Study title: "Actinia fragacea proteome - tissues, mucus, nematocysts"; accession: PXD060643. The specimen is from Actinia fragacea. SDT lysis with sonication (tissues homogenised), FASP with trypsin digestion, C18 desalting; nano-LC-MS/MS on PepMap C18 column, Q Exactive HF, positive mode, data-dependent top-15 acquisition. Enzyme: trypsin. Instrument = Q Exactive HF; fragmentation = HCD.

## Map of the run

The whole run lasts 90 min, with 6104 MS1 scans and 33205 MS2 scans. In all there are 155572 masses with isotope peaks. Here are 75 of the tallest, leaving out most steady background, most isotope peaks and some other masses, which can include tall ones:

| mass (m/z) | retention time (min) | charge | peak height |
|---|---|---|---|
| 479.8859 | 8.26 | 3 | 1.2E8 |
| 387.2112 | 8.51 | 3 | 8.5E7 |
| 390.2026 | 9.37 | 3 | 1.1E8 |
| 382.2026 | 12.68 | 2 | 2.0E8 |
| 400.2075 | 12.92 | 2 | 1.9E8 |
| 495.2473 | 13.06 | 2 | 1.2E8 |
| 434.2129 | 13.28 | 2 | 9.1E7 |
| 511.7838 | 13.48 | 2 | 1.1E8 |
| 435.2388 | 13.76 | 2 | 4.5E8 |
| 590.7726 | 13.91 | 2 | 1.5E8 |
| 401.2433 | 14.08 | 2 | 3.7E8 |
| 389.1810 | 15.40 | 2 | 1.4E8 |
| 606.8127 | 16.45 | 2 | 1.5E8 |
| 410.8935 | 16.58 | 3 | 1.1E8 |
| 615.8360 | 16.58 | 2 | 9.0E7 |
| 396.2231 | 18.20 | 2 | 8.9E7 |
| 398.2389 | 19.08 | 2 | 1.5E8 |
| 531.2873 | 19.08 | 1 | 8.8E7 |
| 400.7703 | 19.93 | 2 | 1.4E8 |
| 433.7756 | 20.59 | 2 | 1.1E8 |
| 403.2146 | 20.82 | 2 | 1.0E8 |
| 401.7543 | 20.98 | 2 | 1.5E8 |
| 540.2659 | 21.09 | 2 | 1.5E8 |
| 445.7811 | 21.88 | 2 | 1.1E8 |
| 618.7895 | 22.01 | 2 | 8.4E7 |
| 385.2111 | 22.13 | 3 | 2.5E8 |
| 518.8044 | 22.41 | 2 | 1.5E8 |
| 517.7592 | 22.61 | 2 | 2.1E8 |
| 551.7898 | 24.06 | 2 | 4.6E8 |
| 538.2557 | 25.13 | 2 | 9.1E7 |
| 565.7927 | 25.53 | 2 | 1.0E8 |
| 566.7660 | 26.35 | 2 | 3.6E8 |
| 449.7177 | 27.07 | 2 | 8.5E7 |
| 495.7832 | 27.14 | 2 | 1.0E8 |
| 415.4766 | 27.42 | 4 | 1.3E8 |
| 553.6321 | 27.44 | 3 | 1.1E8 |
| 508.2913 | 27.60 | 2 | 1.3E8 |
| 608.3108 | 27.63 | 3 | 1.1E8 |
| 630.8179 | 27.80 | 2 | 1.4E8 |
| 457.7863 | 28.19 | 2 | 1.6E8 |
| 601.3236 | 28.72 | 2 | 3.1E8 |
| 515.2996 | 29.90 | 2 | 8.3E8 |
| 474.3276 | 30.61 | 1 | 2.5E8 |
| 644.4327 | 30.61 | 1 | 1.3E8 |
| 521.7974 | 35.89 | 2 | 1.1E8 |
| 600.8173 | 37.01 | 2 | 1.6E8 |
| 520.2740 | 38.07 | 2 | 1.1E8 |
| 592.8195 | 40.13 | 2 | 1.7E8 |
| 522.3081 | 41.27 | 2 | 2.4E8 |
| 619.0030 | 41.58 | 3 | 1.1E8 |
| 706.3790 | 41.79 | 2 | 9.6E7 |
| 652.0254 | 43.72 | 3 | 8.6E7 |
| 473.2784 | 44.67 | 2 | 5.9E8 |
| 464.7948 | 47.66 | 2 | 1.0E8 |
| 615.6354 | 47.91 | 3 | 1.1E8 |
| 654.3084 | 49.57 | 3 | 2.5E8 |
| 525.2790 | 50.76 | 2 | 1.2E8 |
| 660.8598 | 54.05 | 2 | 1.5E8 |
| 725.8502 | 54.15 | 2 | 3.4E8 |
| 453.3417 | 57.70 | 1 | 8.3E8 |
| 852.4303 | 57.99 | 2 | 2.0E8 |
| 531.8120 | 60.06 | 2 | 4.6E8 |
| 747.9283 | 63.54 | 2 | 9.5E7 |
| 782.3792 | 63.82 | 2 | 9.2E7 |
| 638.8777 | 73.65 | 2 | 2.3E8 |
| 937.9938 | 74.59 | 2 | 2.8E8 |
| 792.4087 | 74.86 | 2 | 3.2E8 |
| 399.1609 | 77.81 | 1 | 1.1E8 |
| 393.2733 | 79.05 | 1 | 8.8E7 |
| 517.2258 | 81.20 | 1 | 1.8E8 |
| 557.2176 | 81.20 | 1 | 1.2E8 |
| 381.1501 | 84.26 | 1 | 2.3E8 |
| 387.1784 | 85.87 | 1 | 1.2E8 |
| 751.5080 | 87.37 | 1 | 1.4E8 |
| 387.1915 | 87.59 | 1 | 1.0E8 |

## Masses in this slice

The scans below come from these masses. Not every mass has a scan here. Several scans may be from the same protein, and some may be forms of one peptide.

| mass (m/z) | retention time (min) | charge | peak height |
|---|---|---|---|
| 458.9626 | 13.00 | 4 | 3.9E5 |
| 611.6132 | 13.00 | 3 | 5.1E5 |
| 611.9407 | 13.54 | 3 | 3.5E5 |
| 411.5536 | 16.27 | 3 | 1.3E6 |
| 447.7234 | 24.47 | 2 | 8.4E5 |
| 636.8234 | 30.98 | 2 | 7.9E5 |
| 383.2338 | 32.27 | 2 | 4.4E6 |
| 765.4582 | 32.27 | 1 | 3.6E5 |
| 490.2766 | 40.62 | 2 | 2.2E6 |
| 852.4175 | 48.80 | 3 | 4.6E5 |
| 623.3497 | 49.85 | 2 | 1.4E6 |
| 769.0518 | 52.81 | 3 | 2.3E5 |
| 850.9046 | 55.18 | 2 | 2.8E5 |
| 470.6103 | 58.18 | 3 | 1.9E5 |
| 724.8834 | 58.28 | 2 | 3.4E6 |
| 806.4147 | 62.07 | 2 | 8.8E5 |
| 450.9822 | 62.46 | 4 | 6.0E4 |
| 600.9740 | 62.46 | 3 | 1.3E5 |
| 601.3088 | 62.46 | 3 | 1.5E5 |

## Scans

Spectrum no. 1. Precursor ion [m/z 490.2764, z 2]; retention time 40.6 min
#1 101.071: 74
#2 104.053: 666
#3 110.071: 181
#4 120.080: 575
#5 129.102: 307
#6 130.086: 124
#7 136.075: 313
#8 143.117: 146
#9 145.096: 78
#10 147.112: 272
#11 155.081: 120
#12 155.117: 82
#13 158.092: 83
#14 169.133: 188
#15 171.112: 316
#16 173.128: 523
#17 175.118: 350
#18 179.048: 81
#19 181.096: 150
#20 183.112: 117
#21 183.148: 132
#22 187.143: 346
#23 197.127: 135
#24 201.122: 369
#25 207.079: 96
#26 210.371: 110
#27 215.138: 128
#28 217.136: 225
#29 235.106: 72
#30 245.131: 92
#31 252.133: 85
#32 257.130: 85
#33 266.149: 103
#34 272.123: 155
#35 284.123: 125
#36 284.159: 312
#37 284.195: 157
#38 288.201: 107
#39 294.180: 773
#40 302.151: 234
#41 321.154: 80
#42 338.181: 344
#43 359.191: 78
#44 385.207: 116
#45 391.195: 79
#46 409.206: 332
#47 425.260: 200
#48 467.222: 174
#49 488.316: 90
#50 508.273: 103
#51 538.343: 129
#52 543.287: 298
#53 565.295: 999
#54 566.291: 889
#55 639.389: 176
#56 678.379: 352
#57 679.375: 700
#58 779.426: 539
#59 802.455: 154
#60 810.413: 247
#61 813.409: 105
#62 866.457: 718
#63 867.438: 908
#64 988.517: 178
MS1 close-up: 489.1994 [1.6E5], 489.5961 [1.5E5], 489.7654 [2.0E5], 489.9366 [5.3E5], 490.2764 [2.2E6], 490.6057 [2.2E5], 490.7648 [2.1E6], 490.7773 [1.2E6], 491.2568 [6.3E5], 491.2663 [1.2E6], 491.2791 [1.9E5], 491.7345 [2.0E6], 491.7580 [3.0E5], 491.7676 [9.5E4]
Matched peaks: 147.112 (y1), 294.180 (y2), 409.206 (y3), 508.273 (y4), 565.295 (y5), 678.379 (y6), 779.426 (y7), 866.457 (y8), 201.122 (b2), 129.102 (y1-H2O), 130.086 (y1-NH3), 391.195 (y3-H2O), 183.112 (b2-H2O), 284.159 (b3-H2O), 173.128 (a2), 272.123 (internal-GVD), 359.191 (internal-STIG), 385.207 (internal-IGVD), 120.080 (imm(F))
Match: ISTIGVDFK
Probability correct: 0.70
Runners-up: LSTIGVDFK [0.25]
Protein: Ras-related protein Rab-1A (LOC116302738, A0A6P8ILU8, Actinia tenebrosa)

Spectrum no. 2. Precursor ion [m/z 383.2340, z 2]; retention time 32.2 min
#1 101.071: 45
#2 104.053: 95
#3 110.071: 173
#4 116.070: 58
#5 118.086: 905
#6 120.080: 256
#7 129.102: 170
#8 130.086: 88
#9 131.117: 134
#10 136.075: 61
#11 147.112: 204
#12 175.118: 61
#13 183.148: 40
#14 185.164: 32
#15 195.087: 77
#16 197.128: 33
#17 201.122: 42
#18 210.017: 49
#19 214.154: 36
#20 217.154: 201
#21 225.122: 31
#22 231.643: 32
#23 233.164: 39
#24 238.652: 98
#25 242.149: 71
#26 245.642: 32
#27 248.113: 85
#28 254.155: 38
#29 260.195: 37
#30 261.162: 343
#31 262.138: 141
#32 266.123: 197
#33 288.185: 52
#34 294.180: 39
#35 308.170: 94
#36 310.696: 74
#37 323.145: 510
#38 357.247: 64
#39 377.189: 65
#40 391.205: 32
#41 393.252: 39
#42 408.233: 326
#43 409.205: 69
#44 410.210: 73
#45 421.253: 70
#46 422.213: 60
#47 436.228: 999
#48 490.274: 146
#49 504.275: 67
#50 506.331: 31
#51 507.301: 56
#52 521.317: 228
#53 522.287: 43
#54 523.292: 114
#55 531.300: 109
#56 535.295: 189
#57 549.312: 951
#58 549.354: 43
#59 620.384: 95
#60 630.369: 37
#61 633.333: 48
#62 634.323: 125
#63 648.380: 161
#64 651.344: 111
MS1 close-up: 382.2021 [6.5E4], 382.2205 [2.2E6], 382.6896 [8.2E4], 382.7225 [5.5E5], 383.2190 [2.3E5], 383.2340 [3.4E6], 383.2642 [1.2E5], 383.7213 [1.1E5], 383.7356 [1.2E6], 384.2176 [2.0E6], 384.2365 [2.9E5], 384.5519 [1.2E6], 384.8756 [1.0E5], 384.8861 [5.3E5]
Matched peaks: 118.086 (y1), 217.154 (y2), 266.123 (b3), 323.145 (b4), 436.228 (b5), 549.312 (b6), 648.380 (b7), 248.113 (b3-H2O), 531.300 (b6-H2O), 630.369 (b7-H2O), 101.071 (a2), 408.233 (a5), 521.317 (a6), 620.384 (a7), 195.087 (internal-HG), 308.170 (internal-HGI), 421.253 (internal-HGII), 110.071 (imm(H))
Match: GAHGIIVV
Probability correct: 0.98
Runners-up: nothing close
Protein: Ras-related protein Rab-1A (LOC116302738, A0A6P8ILU8, Actinia tenebrosa)

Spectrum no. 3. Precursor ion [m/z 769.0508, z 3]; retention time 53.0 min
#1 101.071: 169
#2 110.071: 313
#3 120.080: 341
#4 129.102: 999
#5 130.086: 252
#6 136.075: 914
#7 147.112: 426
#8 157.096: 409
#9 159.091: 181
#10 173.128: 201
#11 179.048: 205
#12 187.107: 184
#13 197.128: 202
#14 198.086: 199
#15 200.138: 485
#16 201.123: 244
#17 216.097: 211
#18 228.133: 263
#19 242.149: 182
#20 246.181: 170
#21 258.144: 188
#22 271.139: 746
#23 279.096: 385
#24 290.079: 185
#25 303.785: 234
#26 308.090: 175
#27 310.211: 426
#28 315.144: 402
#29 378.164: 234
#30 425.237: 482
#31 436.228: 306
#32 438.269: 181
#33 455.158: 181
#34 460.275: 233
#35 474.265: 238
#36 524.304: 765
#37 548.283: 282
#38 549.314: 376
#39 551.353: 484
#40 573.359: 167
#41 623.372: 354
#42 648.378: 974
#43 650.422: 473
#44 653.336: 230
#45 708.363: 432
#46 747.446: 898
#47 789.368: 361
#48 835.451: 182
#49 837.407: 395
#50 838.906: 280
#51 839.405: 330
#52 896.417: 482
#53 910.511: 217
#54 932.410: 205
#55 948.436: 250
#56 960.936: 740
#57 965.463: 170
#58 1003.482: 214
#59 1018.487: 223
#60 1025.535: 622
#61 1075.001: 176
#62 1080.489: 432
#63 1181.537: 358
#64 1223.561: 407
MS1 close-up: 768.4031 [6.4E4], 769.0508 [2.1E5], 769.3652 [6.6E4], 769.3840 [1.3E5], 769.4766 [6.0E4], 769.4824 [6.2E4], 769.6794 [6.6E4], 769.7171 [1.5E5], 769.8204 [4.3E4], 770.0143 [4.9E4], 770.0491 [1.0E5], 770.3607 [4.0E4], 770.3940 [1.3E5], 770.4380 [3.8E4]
Relative to scan 2, the neutral mass is about 1539.68 Da heavier. Recurring here: scan 2's b5, b6 and b7.
Matched peaks: 147.112 (y1), 246.181 (y2), 474.265 (y4), 708.363 (y6), 837.407 (y7), 965.463 (y8), 1080.489 (y9), 1181.537 (y10), 436.228 (b5), 549.314 (b6), 648.378 (b7), 747.446 (b8), 910.511 (b9), 1025.535 (b10), 129.102 (y1-H2O), 130.086 (y1-NH3), 948.436 (y8-NH3), 101.071 (a2), 378.164 (internal-VYD), 110.071 (imm(H)), 120.080 (imm(F)), 136.075 (imm(Y))
Match: GAHGIIVVYDVTDQESFNNVK
Probability correct: 0.99
Runners-up: nothing close
Protein: Ras-related protein Rab-1A (LOC116302738, A0A6P8ILU8, Actinia tenebrosa)

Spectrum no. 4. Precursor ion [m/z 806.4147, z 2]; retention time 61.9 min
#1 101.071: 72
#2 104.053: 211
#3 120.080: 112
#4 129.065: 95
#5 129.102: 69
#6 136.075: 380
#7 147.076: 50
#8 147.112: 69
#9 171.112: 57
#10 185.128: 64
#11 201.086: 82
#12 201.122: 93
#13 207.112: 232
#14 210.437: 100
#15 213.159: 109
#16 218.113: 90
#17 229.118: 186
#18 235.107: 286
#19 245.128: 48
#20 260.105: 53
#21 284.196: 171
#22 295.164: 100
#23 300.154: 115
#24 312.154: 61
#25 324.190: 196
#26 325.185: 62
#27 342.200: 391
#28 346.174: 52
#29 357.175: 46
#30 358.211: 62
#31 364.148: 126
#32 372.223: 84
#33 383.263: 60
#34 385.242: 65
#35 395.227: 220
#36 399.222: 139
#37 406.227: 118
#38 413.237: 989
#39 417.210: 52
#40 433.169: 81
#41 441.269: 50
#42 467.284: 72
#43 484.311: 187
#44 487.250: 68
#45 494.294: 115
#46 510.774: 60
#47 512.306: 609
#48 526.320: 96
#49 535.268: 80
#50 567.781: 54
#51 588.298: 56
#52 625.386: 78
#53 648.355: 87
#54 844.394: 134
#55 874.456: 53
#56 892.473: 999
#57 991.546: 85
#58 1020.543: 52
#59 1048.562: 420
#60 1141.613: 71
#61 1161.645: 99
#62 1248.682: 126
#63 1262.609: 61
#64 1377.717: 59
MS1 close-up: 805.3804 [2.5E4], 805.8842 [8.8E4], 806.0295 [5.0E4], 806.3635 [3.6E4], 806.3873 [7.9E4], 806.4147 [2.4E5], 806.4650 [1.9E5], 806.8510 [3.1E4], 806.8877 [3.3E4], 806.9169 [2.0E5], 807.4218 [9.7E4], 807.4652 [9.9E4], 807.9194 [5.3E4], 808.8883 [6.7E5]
Matched peaks: 147.112 (y1), 406.227 (y4), 535.268 (y5), 648.355 (y6), 892.473 (y8), 991.546 (y9), 1048.562 (y10), 1161.645 (y11), 1248.682 (y12), 1377.717 (y13), 235.107 (b2), 364.148 (b3), 129.102 (y1-H2O), 201.122 (y2-NH3), 874.456 (y8-H2O), 433.169 (b4-H2O), 207.112 (a2), 358.211 (internal-PFL), 487.250 (internal-PFLE), 588.298 (internal-PFLET), 120.080 (imm(F)), 136.075 (imm(Y))
Match: YAESLGVPFLETSAK
Probability correct: 0.99
Runners-up: nothing close
Protein: Ras-related protein Rab-1A (LOC116302738, A0A6P8ILU8, Actinia tenebrosa)

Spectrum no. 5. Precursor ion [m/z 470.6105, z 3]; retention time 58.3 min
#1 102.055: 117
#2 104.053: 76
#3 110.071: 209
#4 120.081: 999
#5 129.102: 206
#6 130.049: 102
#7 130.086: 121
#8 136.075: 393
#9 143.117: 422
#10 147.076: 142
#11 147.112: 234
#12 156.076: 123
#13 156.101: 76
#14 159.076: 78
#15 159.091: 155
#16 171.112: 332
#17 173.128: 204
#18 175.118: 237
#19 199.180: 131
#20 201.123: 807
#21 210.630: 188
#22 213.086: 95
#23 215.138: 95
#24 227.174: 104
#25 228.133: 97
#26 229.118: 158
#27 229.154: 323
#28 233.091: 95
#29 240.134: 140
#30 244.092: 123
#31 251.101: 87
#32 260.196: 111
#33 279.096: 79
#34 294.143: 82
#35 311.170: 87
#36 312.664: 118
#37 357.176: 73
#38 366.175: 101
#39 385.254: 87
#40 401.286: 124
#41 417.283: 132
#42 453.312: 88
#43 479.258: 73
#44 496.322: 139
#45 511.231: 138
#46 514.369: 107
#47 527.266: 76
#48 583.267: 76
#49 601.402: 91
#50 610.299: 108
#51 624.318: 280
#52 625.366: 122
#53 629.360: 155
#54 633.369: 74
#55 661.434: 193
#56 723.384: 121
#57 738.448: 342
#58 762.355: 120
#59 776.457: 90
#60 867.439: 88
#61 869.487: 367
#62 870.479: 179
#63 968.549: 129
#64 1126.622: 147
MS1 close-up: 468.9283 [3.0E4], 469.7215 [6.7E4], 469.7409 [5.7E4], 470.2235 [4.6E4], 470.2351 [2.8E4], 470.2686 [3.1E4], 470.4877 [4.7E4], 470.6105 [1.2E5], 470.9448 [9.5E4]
Matched peaks: 147.112 (y1), 260.196 (y2), 496.322 (y4), 625.366 (y5), 738.448 (y6), 869.487 (y7), 968.549 (y8), 1126.622 (y10), 171.112 (b2), 129.102 (y1-H2O), 130.086 (y1-NH3), 143.117 (a2), 228.133 (internal-GIG), 366.175 (internal-EHV), 479.258 (internal-LEHV), 511.231 (internal-MLEH), 102.055 (imm(E)), 104.053 (imm(M)), 110.071 (imm(H))
Match: LGIGTVMLEHVLK
Probability correct: 0.99
Runners-up: nothing close
Protein: N-terminal methionine N(alpha)-acetyltransferase NatE (LOC116291812, A0A6P8HGD2, Actinia tenebrosa)

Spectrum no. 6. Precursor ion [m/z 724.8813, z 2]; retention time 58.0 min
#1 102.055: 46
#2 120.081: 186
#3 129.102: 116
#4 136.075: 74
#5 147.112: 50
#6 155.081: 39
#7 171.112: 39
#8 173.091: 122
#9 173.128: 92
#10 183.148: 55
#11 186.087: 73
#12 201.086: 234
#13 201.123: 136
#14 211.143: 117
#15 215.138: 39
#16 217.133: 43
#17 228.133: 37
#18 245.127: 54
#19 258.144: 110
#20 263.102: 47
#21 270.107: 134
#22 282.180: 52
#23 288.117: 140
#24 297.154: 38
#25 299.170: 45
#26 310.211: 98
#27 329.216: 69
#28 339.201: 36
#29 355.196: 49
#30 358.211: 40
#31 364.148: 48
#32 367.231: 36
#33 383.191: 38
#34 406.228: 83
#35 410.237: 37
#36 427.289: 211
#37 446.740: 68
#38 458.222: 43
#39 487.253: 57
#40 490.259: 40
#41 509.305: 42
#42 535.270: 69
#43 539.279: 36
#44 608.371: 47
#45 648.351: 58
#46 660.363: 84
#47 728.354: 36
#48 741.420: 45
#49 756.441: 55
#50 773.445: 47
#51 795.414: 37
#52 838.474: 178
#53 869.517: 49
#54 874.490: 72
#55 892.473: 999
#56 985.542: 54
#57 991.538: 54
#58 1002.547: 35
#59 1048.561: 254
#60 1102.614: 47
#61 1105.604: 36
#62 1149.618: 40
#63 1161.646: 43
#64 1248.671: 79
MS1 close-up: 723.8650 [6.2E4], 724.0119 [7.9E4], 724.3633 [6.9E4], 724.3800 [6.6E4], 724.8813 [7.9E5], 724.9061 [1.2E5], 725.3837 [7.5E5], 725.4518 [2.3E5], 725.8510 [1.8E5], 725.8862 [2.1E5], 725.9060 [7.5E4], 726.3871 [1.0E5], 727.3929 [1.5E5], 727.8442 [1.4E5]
Compared with scan 4, the neutral mass is about 163.07 Da lighter. Recurring here: that scan's y4, y5, y6, y8, y9, y10, y11 and y12. Shifted by that mass: scan 4's b3 to 201.086 (b2 here).
Matched peaks: 147.112 (y1), 406.228 (y4), 535.270 (y5), 648.351 (y6), 795.414 (y7), 892.473 (y8), 446.740 (y8²⁺), 991.538 (y9), 1048.561 (y10), 1161.646 (y11), 1248.671 (y12), 201.086 (b2), 288.117 (b3), 458.222 (b5), 129.102 (y1-H2O), 201.123 (y2-NH3), 270.107 (b3-H2O), 383.191 (b4-H2O), 539.279 (b6-H2O), 173.091 (a2), 171.112 (internal-LG), 217.133 (internal-PF-CO), 245.127 (internal-PF), 258.144 (internal-SLG), 358.211 (internal-PFL), 367.231 (internal-LGVP), 487.253 (internal-PFLE), 102.055 (imm(E)), 120.081 (imm(F))
Match: AESLGVPFLETSAK
Probability correct: 0.99
Runners-up: nothing close
Protein: Ras-related protein Rab-1A (LOC116302738, A0A6P8ILU8, Actinia tenebrosa)

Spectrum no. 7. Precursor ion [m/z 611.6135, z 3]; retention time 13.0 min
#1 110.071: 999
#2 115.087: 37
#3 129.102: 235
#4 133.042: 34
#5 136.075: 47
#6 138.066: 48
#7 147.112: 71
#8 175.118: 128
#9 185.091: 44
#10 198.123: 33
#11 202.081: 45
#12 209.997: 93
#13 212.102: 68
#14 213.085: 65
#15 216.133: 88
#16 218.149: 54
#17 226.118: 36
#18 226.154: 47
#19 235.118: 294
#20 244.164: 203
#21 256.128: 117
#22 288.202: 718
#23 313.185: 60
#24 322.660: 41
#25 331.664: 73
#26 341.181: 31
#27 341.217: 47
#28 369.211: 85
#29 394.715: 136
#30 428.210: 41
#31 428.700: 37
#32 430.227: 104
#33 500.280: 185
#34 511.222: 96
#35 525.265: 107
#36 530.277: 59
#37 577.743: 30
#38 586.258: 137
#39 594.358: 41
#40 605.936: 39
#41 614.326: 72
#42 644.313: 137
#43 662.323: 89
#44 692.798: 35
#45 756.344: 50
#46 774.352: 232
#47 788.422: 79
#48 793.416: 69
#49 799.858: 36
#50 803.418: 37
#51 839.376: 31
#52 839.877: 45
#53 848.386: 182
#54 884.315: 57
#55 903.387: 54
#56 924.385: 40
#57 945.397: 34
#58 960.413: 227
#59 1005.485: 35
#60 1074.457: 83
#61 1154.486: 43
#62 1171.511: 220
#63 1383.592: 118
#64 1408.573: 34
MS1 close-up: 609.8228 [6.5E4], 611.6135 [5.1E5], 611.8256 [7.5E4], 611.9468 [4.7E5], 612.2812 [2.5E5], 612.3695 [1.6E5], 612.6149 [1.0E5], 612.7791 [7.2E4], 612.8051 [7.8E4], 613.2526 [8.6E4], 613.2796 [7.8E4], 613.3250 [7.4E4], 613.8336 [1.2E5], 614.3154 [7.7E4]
Matched peaks: 175.118 (y1), 288.202 (y2), 500.280 (y4), 614.326 (y5), 774.352 (y6), 903.387 (y7), 960.413 (y8), 1074.457 (y9), 1171.511 (y10), 586.258 (y10²⁺), 1383.592 (y12), 756.344 (y13²⁺), 799.858 (y14²⁺), 848.386 (y15²⁺), 235.118 (b2), 662.323 (b6), 331.664 (b6²⁺), 1154.486 (y10-NH3), 577.743 (y10-NH3²⁺), 839.376 (y15-H2O²⁺), 839.877 (y15-NH3²⁺), 644.313 (b6-H2O), 322.660 (b6-H2O²⁺), 428.210 (b8-H2O²⁺), 428.700 (b8-NH3²⁺), 605.936 (p-NH3³⁺), 185.091 (internal-PS), 198.123 (internal-SK-H2O), 212.102 (internal-PN), 213.085 (internal-PD), 216.133 (internal-SK), 226.154 (internal-KP), 313.185 (internal-PSK), 341.181 (internal-KPD), 525.265 (internal-PSKPD), 110.071 (imm(H)), 133.042 (imm(C(cam)))
Match: HPSKPDPNGEC[Carbamidomethyl]NPDLR
Probability correct: 0.99
Runners-up: nothing close
Protein: Histone-binding protein RBBP7 (LOC116305312, A0A6P8IZ31, Actinia tenebrosa)

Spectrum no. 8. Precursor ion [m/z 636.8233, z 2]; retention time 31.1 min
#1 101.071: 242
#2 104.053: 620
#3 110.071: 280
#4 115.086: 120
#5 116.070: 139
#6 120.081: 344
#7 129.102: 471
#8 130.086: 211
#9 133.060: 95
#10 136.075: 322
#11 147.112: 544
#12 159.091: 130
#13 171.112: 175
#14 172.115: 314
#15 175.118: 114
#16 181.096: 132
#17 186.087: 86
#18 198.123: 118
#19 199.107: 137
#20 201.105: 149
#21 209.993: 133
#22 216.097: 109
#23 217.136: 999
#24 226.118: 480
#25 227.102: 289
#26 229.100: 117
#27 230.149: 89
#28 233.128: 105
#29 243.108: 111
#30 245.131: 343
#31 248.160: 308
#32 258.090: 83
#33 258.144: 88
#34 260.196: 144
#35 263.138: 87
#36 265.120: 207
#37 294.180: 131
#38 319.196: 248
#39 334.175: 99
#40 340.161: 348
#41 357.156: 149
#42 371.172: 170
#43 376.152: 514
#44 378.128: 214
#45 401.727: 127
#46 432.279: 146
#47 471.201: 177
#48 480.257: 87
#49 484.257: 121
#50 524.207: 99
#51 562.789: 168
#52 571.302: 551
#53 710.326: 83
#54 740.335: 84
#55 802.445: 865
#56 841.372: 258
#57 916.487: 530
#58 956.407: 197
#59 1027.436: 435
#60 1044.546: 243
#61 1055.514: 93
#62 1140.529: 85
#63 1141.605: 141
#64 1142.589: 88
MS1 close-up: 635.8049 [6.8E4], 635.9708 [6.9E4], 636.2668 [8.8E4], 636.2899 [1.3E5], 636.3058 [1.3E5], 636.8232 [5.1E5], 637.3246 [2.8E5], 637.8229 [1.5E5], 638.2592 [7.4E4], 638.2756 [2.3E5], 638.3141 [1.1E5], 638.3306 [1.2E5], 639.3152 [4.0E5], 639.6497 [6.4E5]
Matched peaks: 147.112 (y1), 248.160 (y2), 319.196 (y3), 432.279 (y4), 802.445 (y7), 401.727 (y7²⁺), 916.487 (y8), 1044.546 (y9), 1141.605 (y10), 571.302 (y10²⁺), 229.100 (b2), 357.156 (b3), 471.201 (b4), 841.372 (b7), 129.102 (y1-H2O), 130.086 (y1-NH3), 230.149 (y2-H2O), 562.789 (y10-NH3²⁺), 201.105 (a2), 340.161 (internal-PQN), 371.172 (internal-PC[Carbamidomethyl]I), 484.257 (internal-PC[Carbamidomethyl]II), 710.326 (internal-PQNPC[Carbamidomethyl]I), 101.071 (imm(Q)), 104.053 (imm(M))
Match: MPQNPC[Carbamidomethyl]IIATK
Probability correct: 0.99
Runners-up: nothing close
Protein: Histone-binding protein RBBP7 (LOC116305312, A0A6P8IZ31, Actinia tenebrosa)

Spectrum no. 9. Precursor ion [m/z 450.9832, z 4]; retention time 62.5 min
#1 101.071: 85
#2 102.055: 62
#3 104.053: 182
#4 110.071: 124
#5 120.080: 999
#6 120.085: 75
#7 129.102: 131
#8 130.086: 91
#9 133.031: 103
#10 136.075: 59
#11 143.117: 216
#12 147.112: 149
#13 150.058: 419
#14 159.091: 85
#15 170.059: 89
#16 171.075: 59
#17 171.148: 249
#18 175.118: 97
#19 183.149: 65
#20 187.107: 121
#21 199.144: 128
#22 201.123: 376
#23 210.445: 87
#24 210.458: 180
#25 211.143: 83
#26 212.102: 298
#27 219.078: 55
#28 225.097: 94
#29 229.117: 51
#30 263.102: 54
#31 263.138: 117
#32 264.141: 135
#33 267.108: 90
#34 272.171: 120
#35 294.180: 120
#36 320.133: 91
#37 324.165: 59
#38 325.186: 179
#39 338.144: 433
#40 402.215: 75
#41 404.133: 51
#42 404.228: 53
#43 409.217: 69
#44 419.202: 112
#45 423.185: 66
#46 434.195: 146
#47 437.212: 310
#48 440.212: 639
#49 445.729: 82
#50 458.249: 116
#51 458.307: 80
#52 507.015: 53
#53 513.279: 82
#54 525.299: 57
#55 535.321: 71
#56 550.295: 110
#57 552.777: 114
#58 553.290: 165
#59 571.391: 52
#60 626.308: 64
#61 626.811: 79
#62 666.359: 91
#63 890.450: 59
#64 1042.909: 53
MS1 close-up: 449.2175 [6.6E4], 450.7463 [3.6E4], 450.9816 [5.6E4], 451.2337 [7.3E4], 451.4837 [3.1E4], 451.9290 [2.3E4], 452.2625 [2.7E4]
Matched peaks: 147.112 (y1), 294.180 (y2), 535.321 (y4), 666.359 (y5), 402.215 (y6²⁺), 890.450 (y7), 445.729 (y7²⁺), 552.777 (y9²⁺), 626.308 (y10²⁺), 267.108 (b2), 338.144 (b3), 437.212 (b4), 550.295 (b5), 129.102 (y1-H2O), 130.086 (y1-NH3), 404.228 (y3-H2O), 320.133 (b3-H2O), 419.202 (b4-H2O), 102.055 (a1), 409.217 (a4), 324.165 (internal-VSH), 101.071 (imm(Q)), 104.053 (imm(M)), 110.071 (imm(H)), 120.080 (imm(F)), 626.811 (y10²⁺ iso1)
Match: EHAVIFDVSHMLQFK
Probability correct: 0.99
Runners-up: nothing close
Protein: Aminomethyltransferase (LOC116301410, A0A6P8IHP3, Actinia tenebrosa)

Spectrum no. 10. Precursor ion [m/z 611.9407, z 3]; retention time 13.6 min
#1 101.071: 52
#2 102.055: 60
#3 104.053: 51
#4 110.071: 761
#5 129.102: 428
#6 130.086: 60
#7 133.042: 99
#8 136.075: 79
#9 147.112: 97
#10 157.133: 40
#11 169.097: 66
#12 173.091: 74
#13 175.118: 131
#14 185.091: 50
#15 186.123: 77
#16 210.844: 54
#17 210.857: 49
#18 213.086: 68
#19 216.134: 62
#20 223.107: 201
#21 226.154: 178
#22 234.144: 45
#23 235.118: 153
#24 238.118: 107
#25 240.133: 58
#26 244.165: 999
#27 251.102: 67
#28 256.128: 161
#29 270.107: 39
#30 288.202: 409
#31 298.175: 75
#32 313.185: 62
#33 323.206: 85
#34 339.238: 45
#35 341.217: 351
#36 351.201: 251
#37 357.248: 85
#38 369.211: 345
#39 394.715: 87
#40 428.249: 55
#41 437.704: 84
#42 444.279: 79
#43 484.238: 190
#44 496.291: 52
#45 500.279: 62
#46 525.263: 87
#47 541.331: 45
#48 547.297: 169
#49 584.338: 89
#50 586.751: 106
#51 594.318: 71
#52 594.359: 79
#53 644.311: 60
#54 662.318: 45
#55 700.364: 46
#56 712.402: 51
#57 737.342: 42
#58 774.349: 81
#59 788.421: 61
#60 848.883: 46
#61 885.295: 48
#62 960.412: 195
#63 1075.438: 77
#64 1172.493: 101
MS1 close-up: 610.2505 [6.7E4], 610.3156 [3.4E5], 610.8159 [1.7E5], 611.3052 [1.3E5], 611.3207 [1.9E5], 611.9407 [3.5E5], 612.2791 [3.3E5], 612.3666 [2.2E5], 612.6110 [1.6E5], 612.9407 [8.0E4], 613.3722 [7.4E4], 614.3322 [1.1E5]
Relative to scan 7, this peptide measures about 0.98 Da heavier. The peaks in common include scan 7's b2, b6, y1, y2, y4, y6 and y8. Shifted by that mass, divided by the ion's charge: that scan's y9 to 1075.438, y10 to 1172.493, y10²⁺ to 586.751, y15²⁺ to 848.883.
Matched peaks: 175.118 (y1), 288.202 (y2), 500.279 (y4), 774.349 (y6), 960.412 (y8), 1075.438 (y9), 1172.493 (y10), 586.751 (y10²⁺), 848.883 (y15²⁺), 235.118 (b2), 547.297 (b5), 662.318 (b6), 437.704 (b8²⁺), 644.311 (b6-H2O), 270.107 (internal-PN[Deamidated]G), 313.185 (internal-PSK), 525.263 (internal-PSKPD), 102.055 (imm(E)), 110.071 (imm(H)), 133.042 (imm(C(cam)))
Match: HPSKPDPN[Deamidated]GEC[Carbamidomethyl]NPDLR
Probability correct: 0.99
Runners-up: nothing close
Protein: Histone-binding protein RBBP7 (LOC116305312, A0A6P8IZ31, Actinia tenebrosa)

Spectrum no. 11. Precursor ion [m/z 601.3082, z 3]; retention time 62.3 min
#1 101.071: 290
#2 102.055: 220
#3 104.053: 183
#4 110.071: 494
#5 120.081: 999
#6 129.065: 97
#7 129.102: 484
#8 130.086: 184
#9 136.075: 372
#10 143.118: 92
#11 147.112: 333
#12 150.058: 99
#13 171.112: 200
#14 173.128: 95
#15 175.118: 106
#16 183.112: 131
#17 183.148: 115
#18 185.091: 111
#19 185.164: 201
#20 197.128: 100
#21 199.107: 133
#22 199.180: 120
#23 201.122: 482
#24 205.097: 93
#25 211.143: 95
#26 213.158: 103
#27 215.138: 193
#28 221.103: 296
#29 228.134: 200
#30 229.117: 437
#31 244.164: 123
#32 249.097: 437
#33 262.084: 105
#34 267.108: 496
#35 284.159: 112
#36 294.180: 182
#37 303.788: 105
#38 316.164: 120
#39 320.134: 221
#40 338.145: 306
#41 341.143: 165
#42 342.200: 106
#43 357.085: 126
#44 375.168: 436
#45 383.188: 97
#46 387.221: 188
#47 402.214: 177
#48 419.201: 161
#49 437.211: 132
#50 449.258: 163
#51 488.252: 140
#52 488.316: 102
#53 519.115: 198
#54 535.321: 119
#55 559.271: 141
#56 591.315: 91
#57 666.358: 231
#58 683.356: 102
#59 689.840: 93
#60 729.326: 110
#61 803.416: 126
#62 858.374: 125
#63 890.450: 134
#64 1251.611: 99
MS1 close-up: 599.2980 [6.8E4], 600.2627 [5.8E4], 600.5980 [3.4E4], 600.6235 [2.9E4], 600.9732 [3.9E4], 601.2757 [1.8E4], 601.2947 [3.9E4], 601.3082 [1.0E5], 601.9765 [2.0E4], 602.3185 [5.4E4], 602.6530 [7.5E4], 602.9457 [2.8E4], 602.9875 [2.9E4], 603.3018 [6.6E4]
Matched peaks: 147.112 (y1), 294.180 (y2), 535.321 (y4), 666.358 (y5), 803.416 (y6), 402.214 (y6²⁺), 890.450 (y7), 1251.611 (y10), 267.108 (b2), 338.145 (b3), 437.211 (b4), 129.102 (y1-H2O), 130.086 (y1-NH3), 249.097 (b2-H2O), 320.134 (b3-H2O), 419.201 (b4-H2O), 559.271 (b10-H2O²⁺), 102.055 (a1), 143.118 (internal-AV-CO), 171.112 (internal-AV), 185.164 (internal-VI-CO), 213.158 (internal-VI), 101.071 (imm(Q)), 104.053 (imm(M)), 110.071 (imm(H)), 120.081 (imm(F))
Match: EHAVIFDVSHMLQFK selected as M+1
Probability correct: 0.99
Runners-up: nothing close
Protein: Aminomethyltransferase (LOC116301410, A0A6P8IHP3, Actinia tenebrosa)

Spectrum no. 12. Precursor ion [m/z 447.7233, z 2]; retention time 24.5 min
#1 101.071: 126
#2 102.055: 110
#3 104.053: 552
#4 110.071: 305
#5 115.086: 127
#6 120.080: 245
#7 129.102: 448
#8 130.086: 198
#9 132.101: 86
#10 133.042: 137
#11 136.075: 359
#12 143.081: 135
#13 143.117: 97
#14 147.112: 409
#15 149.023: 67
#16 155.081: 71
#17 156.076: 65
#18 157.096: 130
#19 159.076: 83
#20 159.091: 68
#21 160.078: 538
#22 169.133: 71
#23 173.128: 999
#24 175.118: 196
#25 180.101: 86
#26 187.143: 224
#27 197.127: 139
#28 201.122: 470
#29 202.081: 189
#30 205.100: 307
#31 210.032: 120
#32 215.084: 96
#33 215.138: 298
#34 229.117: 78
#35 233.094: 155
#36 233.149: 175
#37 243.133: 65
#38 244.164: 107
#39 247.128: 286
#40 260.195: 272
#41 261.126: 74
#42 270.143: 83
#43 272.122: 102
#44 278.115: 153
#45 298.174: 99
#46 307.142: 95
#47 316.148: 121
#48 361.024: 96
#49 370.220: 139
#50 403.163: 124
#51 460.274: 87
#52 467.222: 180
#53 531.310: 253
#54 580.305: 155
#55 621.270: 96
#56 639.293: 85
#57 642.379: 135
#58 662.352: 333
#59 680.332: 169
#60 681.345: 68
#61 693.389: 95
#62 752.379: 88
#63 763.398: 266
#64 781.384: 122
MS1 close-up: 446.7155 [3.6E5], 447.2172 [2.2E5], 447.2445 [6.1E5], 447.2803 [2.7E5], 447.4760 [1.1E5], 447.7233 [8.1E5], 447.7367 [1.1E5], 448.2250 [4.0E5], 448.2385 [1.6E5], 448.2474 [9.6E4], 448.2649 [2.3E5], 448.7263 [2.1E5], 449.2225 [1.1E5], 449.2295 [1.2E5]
Matched peaks: 147.112 (y1), 260.195 (y2), 460.274 (y4), 531.310 (y5), 662.352 (y6), 763.398 (y7), 233.094 (b2), 129.102 (y1-H2O), 130.086 (y1-NH3), 215.084 (b2-H2O), 205.100 (a2), 272.122 (internal-AAE), 403.163 (internal-MAAE), 102.055 (imm(E)), 104.053 (imm(M))
Match: MTMAAEIK
Probability correct: 0.99
Runners-up: nothing close
Protein: Ras-related protein Rab-1A (LOC116302738, A0A6P8ILU8, Actinia tenebrosa)

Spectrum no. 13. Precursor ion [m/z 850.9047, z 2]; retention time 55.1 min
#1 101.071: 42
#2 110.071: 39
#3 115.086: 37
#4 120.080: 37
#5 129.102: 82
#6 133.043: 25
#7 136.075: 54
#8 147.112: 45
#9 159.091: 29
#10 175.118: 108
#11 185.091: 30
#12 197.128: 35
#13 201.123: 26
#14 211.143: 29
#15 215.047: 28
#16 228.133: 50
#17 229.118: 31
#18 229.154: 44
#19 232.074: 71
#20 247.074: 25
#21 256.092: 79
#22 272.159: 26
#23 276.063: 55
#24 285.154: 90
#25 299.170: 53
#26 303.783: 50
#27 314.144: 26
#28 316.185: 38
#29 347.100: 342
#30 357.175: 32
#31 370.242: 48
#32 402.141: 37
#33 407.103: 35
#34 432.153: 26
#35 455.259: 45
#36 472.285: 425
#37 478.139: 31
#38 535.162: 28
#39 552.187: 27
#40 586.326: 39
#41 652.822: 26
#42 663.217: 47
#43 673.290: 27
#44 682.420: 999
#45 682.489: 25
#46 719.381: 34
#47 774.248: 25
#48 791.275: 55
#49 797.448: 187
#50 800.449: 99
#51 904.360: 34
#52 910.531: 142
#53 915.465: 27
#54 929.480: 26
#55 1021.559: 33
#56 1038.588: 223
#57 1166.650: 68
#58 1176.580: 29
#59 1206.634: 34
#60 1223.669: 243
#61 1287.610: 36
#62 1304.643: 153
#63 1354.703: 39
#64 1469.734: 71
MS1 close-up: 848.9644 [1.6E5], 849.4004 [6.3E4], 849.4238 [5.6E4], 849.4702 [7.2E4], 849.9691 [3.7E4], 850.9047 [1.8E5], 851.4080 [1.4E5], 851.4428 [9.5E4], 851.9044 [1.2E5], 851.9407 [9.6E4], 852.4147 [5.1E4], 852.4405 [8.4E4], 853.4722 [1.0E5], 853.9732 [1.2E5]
Matched peaks: 175.118 (y1), 472.285 (y4), 682.420 (y6), 797.448 (y7), 910.531 (y8), 1038.588 (y9), 1166.650 (y10), 1223.669 (y11), 1354.703 (y12), 1469.734 (y13), 232.074 (b2), 347.100 (b3), 478.139 (b4), 535.162 (b5), 663.217 (b6), 791.275 (b7), 904.360 (b8), 455.259 (y4-NH3), 1021.559 (y9-NH3), 1206.634 (y11-NH3), 774.248 (b7-NH3), 185.091 (internal-PS), 201.123 (internal-SL), 211.143 (internal-PL), 229.118 (internal-LD), 247.074 (internal-DM), 276.063 (internal-C[Carbamidomethyl]D), 314.144 (internal-GQQ), 357.175 (internal-QLD), 407.103 (internal-C[Carbamidomethyl]DM), 432.153 (internal-DMGQ), 101.071 (imm(Q)), 133.043 (imm(C(cam)))
Match: AC[Carbamidomethyl]DMGQQLDPLPSLR
Probability correct: 0.99
Runners-up: nothing close
Protein: Coiled-coil domain-containing protein 105-like (LOC116303234, A0A6P8IQ85, Actinia tenebrosa)

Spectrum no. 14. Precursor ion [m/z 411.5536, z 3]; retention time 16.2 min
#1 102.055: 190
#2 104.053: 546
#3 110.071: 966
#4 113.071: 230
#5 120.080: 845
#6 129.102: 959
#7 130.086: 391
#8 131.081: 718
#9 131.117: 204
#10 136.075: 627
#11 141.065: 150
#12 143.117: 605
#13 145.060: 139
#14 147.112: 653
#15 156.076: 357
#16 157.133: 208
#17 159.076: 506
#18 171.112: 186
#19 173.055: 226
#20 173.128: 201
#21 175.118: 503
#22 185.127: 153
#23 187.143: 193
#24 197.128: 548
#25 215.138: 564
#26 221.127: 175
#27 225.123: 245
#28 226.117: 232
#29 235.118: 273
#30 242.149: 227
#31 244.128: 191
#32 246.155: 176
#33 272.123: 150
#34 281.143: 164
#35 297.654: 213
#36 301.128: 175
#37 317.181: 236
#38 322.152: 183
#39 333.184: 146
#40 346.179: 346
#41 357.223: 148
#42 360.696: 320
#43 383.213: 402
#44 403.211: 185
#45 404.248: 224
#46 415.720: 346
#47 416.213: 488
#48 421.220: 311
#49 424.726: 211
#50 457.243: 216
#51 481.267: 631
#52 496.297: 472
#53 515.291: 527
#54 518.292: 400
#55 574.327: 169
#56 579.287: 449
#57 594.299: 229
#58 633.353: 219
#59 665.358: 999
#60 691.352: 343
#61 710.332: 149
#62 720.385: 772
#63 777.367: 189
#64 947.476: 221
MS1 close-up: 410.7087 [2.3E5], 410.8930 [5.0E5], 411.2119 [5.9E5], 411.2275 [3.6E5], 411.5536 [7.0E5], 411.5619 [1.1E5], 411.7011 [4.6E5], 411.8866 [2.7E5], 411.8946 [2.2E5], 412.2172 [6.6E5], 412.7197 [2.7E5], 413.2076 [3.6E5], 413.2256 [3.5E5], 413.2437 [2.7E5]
Matched peaks: 175.118 (y1), 246.155 (y2), 383.213 (y3), 496.297 (y4), 633.353 (y5), 317.181 (y5²⁺), 720.385 (y6), 360.696 (y6²⁺), 424.726 (y7²⁺), 481.267 (y8²⁺), 173.055 (b2), 272.123 (b3), 415.720 (y7-H2O²⁺), 416.213 (y7-NH3²⁺), 145.060 (a2), 244.128 (a3), 110.071 (imm(H))
Match: DGVLQSHLHAR
Probability correct: 0.99
Runners-up: nothing close
Protein: Aminomethyltransferase (LOC116301410, A0A6P8IHP3, Actinia tenebrosa)

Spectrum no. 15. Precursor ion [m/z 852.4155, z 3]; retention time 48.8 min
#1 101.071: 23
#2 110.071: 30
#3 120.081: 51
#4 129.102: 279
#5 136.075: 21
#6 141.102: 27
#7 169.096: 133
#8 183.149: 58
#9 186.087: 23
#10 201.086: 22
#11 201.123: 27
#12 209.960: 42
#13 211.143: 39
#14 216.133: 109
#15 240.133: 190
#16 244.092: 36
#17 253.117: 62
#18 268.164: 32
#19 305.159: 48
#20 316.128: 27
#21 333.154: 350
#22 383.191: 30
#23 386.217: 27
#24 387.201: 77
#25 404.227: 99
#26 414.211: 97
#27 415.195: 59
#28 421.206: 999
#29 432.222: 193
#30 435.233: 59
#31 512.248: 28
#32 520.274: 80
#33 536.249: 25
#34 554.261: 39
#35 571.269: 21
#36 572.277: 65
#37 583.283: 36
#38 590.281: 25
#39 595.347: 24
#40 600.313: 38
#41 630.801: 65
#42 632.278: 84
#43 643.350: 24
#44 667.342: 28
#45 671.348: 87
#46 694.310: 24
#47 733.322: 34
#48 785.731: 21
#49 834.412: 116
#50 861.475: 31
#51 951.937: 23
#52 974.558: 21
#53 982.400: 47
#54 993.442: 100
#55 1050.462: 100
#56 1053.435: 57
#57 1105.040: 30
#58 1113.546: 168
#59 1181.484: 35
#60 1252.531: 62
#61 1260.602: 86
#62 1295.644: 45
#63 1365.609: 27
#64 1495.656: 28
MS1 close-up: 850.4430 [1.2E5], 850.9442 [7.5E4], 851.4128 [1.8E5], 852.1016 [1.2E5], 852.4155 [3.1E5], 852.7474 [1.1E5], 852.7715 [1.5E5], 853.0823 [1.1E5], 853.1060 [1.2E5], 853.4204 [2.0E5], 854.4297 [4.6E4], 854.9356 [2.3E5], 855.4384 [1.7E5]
Matched peaks: 632.278 (y5), 733.322 (y6), 993.442 (y8), 1050.462 (y9), 1260.602 (y11), 630.801 (y11²⁺), 244.092 (b2), 1295.644 (b12), 101.071 (imm(Q)), 136.075 (imm(Y))
Match: DQLEKPSTPAVEPLGPYTPEC[Carbamidomethyl]AR
Probability correct: 0.90
Runners-up: nothing close
Protein: Coiled-coil domain-containing protein 105-like (LOC116303234, A0A6P8IQ85, Actinia tenebrosa)
Apparently also in the isolation window: LSKPILTGLHEIAQAC[Carbamidomethyl]QSGDYPR [z=3] - 201.123 (b2), 435.233 (y3), 694.310 (y6), 982.400 (y8), 1053.435 (y9), 1252.531 (y11), 1365.609 (y12)

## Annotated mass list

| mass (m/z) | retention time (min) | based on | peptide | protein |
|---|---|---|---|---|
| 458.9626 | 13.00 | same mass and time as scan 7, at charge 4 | HPSKPDPNGEC[Carbamidomethyl]NPDLR | Histone-binding protein RBBP7 (A0A6P8IZ31) |
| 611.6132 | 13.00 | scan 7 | HPSKPDPNGEC[Carbamidomethyl]NPDLR | Histone-binding protein RBBP7 (A0A6P8IZ31) |
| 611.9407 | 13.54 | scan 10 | HPSKPDPN[Deamidated]GEC[Carbamidomethyl]NPDLR | Histone-binding protein RBBP7 (A0A6P8IZ31) |
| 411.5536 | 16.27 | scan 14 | DGVLQSHLHAR | Aminomethyltransferase (A0A6P8IHP3) |
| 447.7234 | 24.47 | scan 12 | MTMAAEIK | Ras-related protein Rab-1A (A0A6P8ILU8) |
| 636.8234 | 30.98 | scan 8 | MPQNPC[Carbamidomethyl]IIATK | Histone-binding protein RBBP7 (A0A6P8IZ31) |
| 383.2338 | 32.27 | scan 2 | GAHGIIVV | Ras-related protein Rab-1A (A0A6P8ILU8) |
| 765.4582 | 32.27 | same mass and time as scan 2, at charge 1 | GAHGIIVV | Ras-related protein Rab-1A (A0A6P8ILU8) |
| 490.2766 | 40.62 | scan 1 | ISTIGVDFK (I or L uncertain) | Ras-related protein Rab-1A (A0A6P8ILU8) |
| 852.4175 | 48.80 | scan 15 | DQLEKPSTPAVEPLGPYTPEC[Carbamidomethyl]AR | Coiled-coil domain-containing protein 105-like (A0A6P8IQ85) |
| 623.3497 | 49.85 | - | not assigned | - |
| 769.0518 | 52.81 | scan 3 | GAHGIIVVYDVTDQESFNNVK | Ras-related protein Rab-1A (A0A6P8ILU8) |
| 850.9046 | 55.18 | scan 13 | AC[Carbamidomethyl]DMGQQLDPLPSLR | Coiled-coil domain-containing protein 105-like (A0A6P8IQ85) |
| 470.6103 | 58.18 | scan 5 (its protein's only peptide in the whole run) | LGIGTVMLEHVLK | N-terminal methionine N(alpha)-acetyltransferase NatE (A0A6P8HGD2) (rests on one peptide) |
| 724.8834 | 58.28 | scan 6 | AESLGVPFLETSAK | Ras-related protein Rab-1A (A0A6P8ILU8) |
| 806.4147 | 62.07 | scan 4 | YAESLGVPFLETSAK | Ras-related protein Rab-1A (A0A6P8ILU8) |
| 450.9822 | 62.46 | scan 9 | EHAVIFDVSHMLQFK | Aminomethyltransferase (A0A6P8IHP3) |
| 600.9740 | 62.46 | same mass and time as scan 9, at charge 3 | EHAVIFDVSHMLQFK | Aminomethyltransferase (A0A6P8IHP3) |
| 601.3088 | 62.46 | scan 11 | EHAVIFDVSHMLQFK selected as M+1 | Aminomethyltransferase (A0A6P8IHP3) |

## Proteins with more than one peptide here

- Scans 1, 2, 3, 4, 6 and 12: 6 peptides of Ras-related protein Rab-1A (LOC116302738, A0A6P8ILU8, Actinia tenebrosa). These scans cover residues 41-49, 83-103, 142-156 and 166-173 of its 205 residues.
- Scans 7, 8 and 10: 2 peptides of Histone-binding protein RBBP7 (LOC116305312, A0A6P8IZ31, Actinia tenebrosa). These scans cover residues 136-146 and 160-175 of its 429 residues.
- Scans 9, 11 and 14: 2 peptides of Aminomethyltransferase (LOC116301410, A0A6P8IHP3, Actinia tenebrosa). These scans cover residues 67-92 of its 408 residues.
- Scans 13 and 15: 2 peptides of Coiled-coil domain-containing protein 105-like (LOC116303234, A0A6P8IQ85, Actinia tenebrosa). These scans cover residues 33-47 and 194-216 of its 400 residues.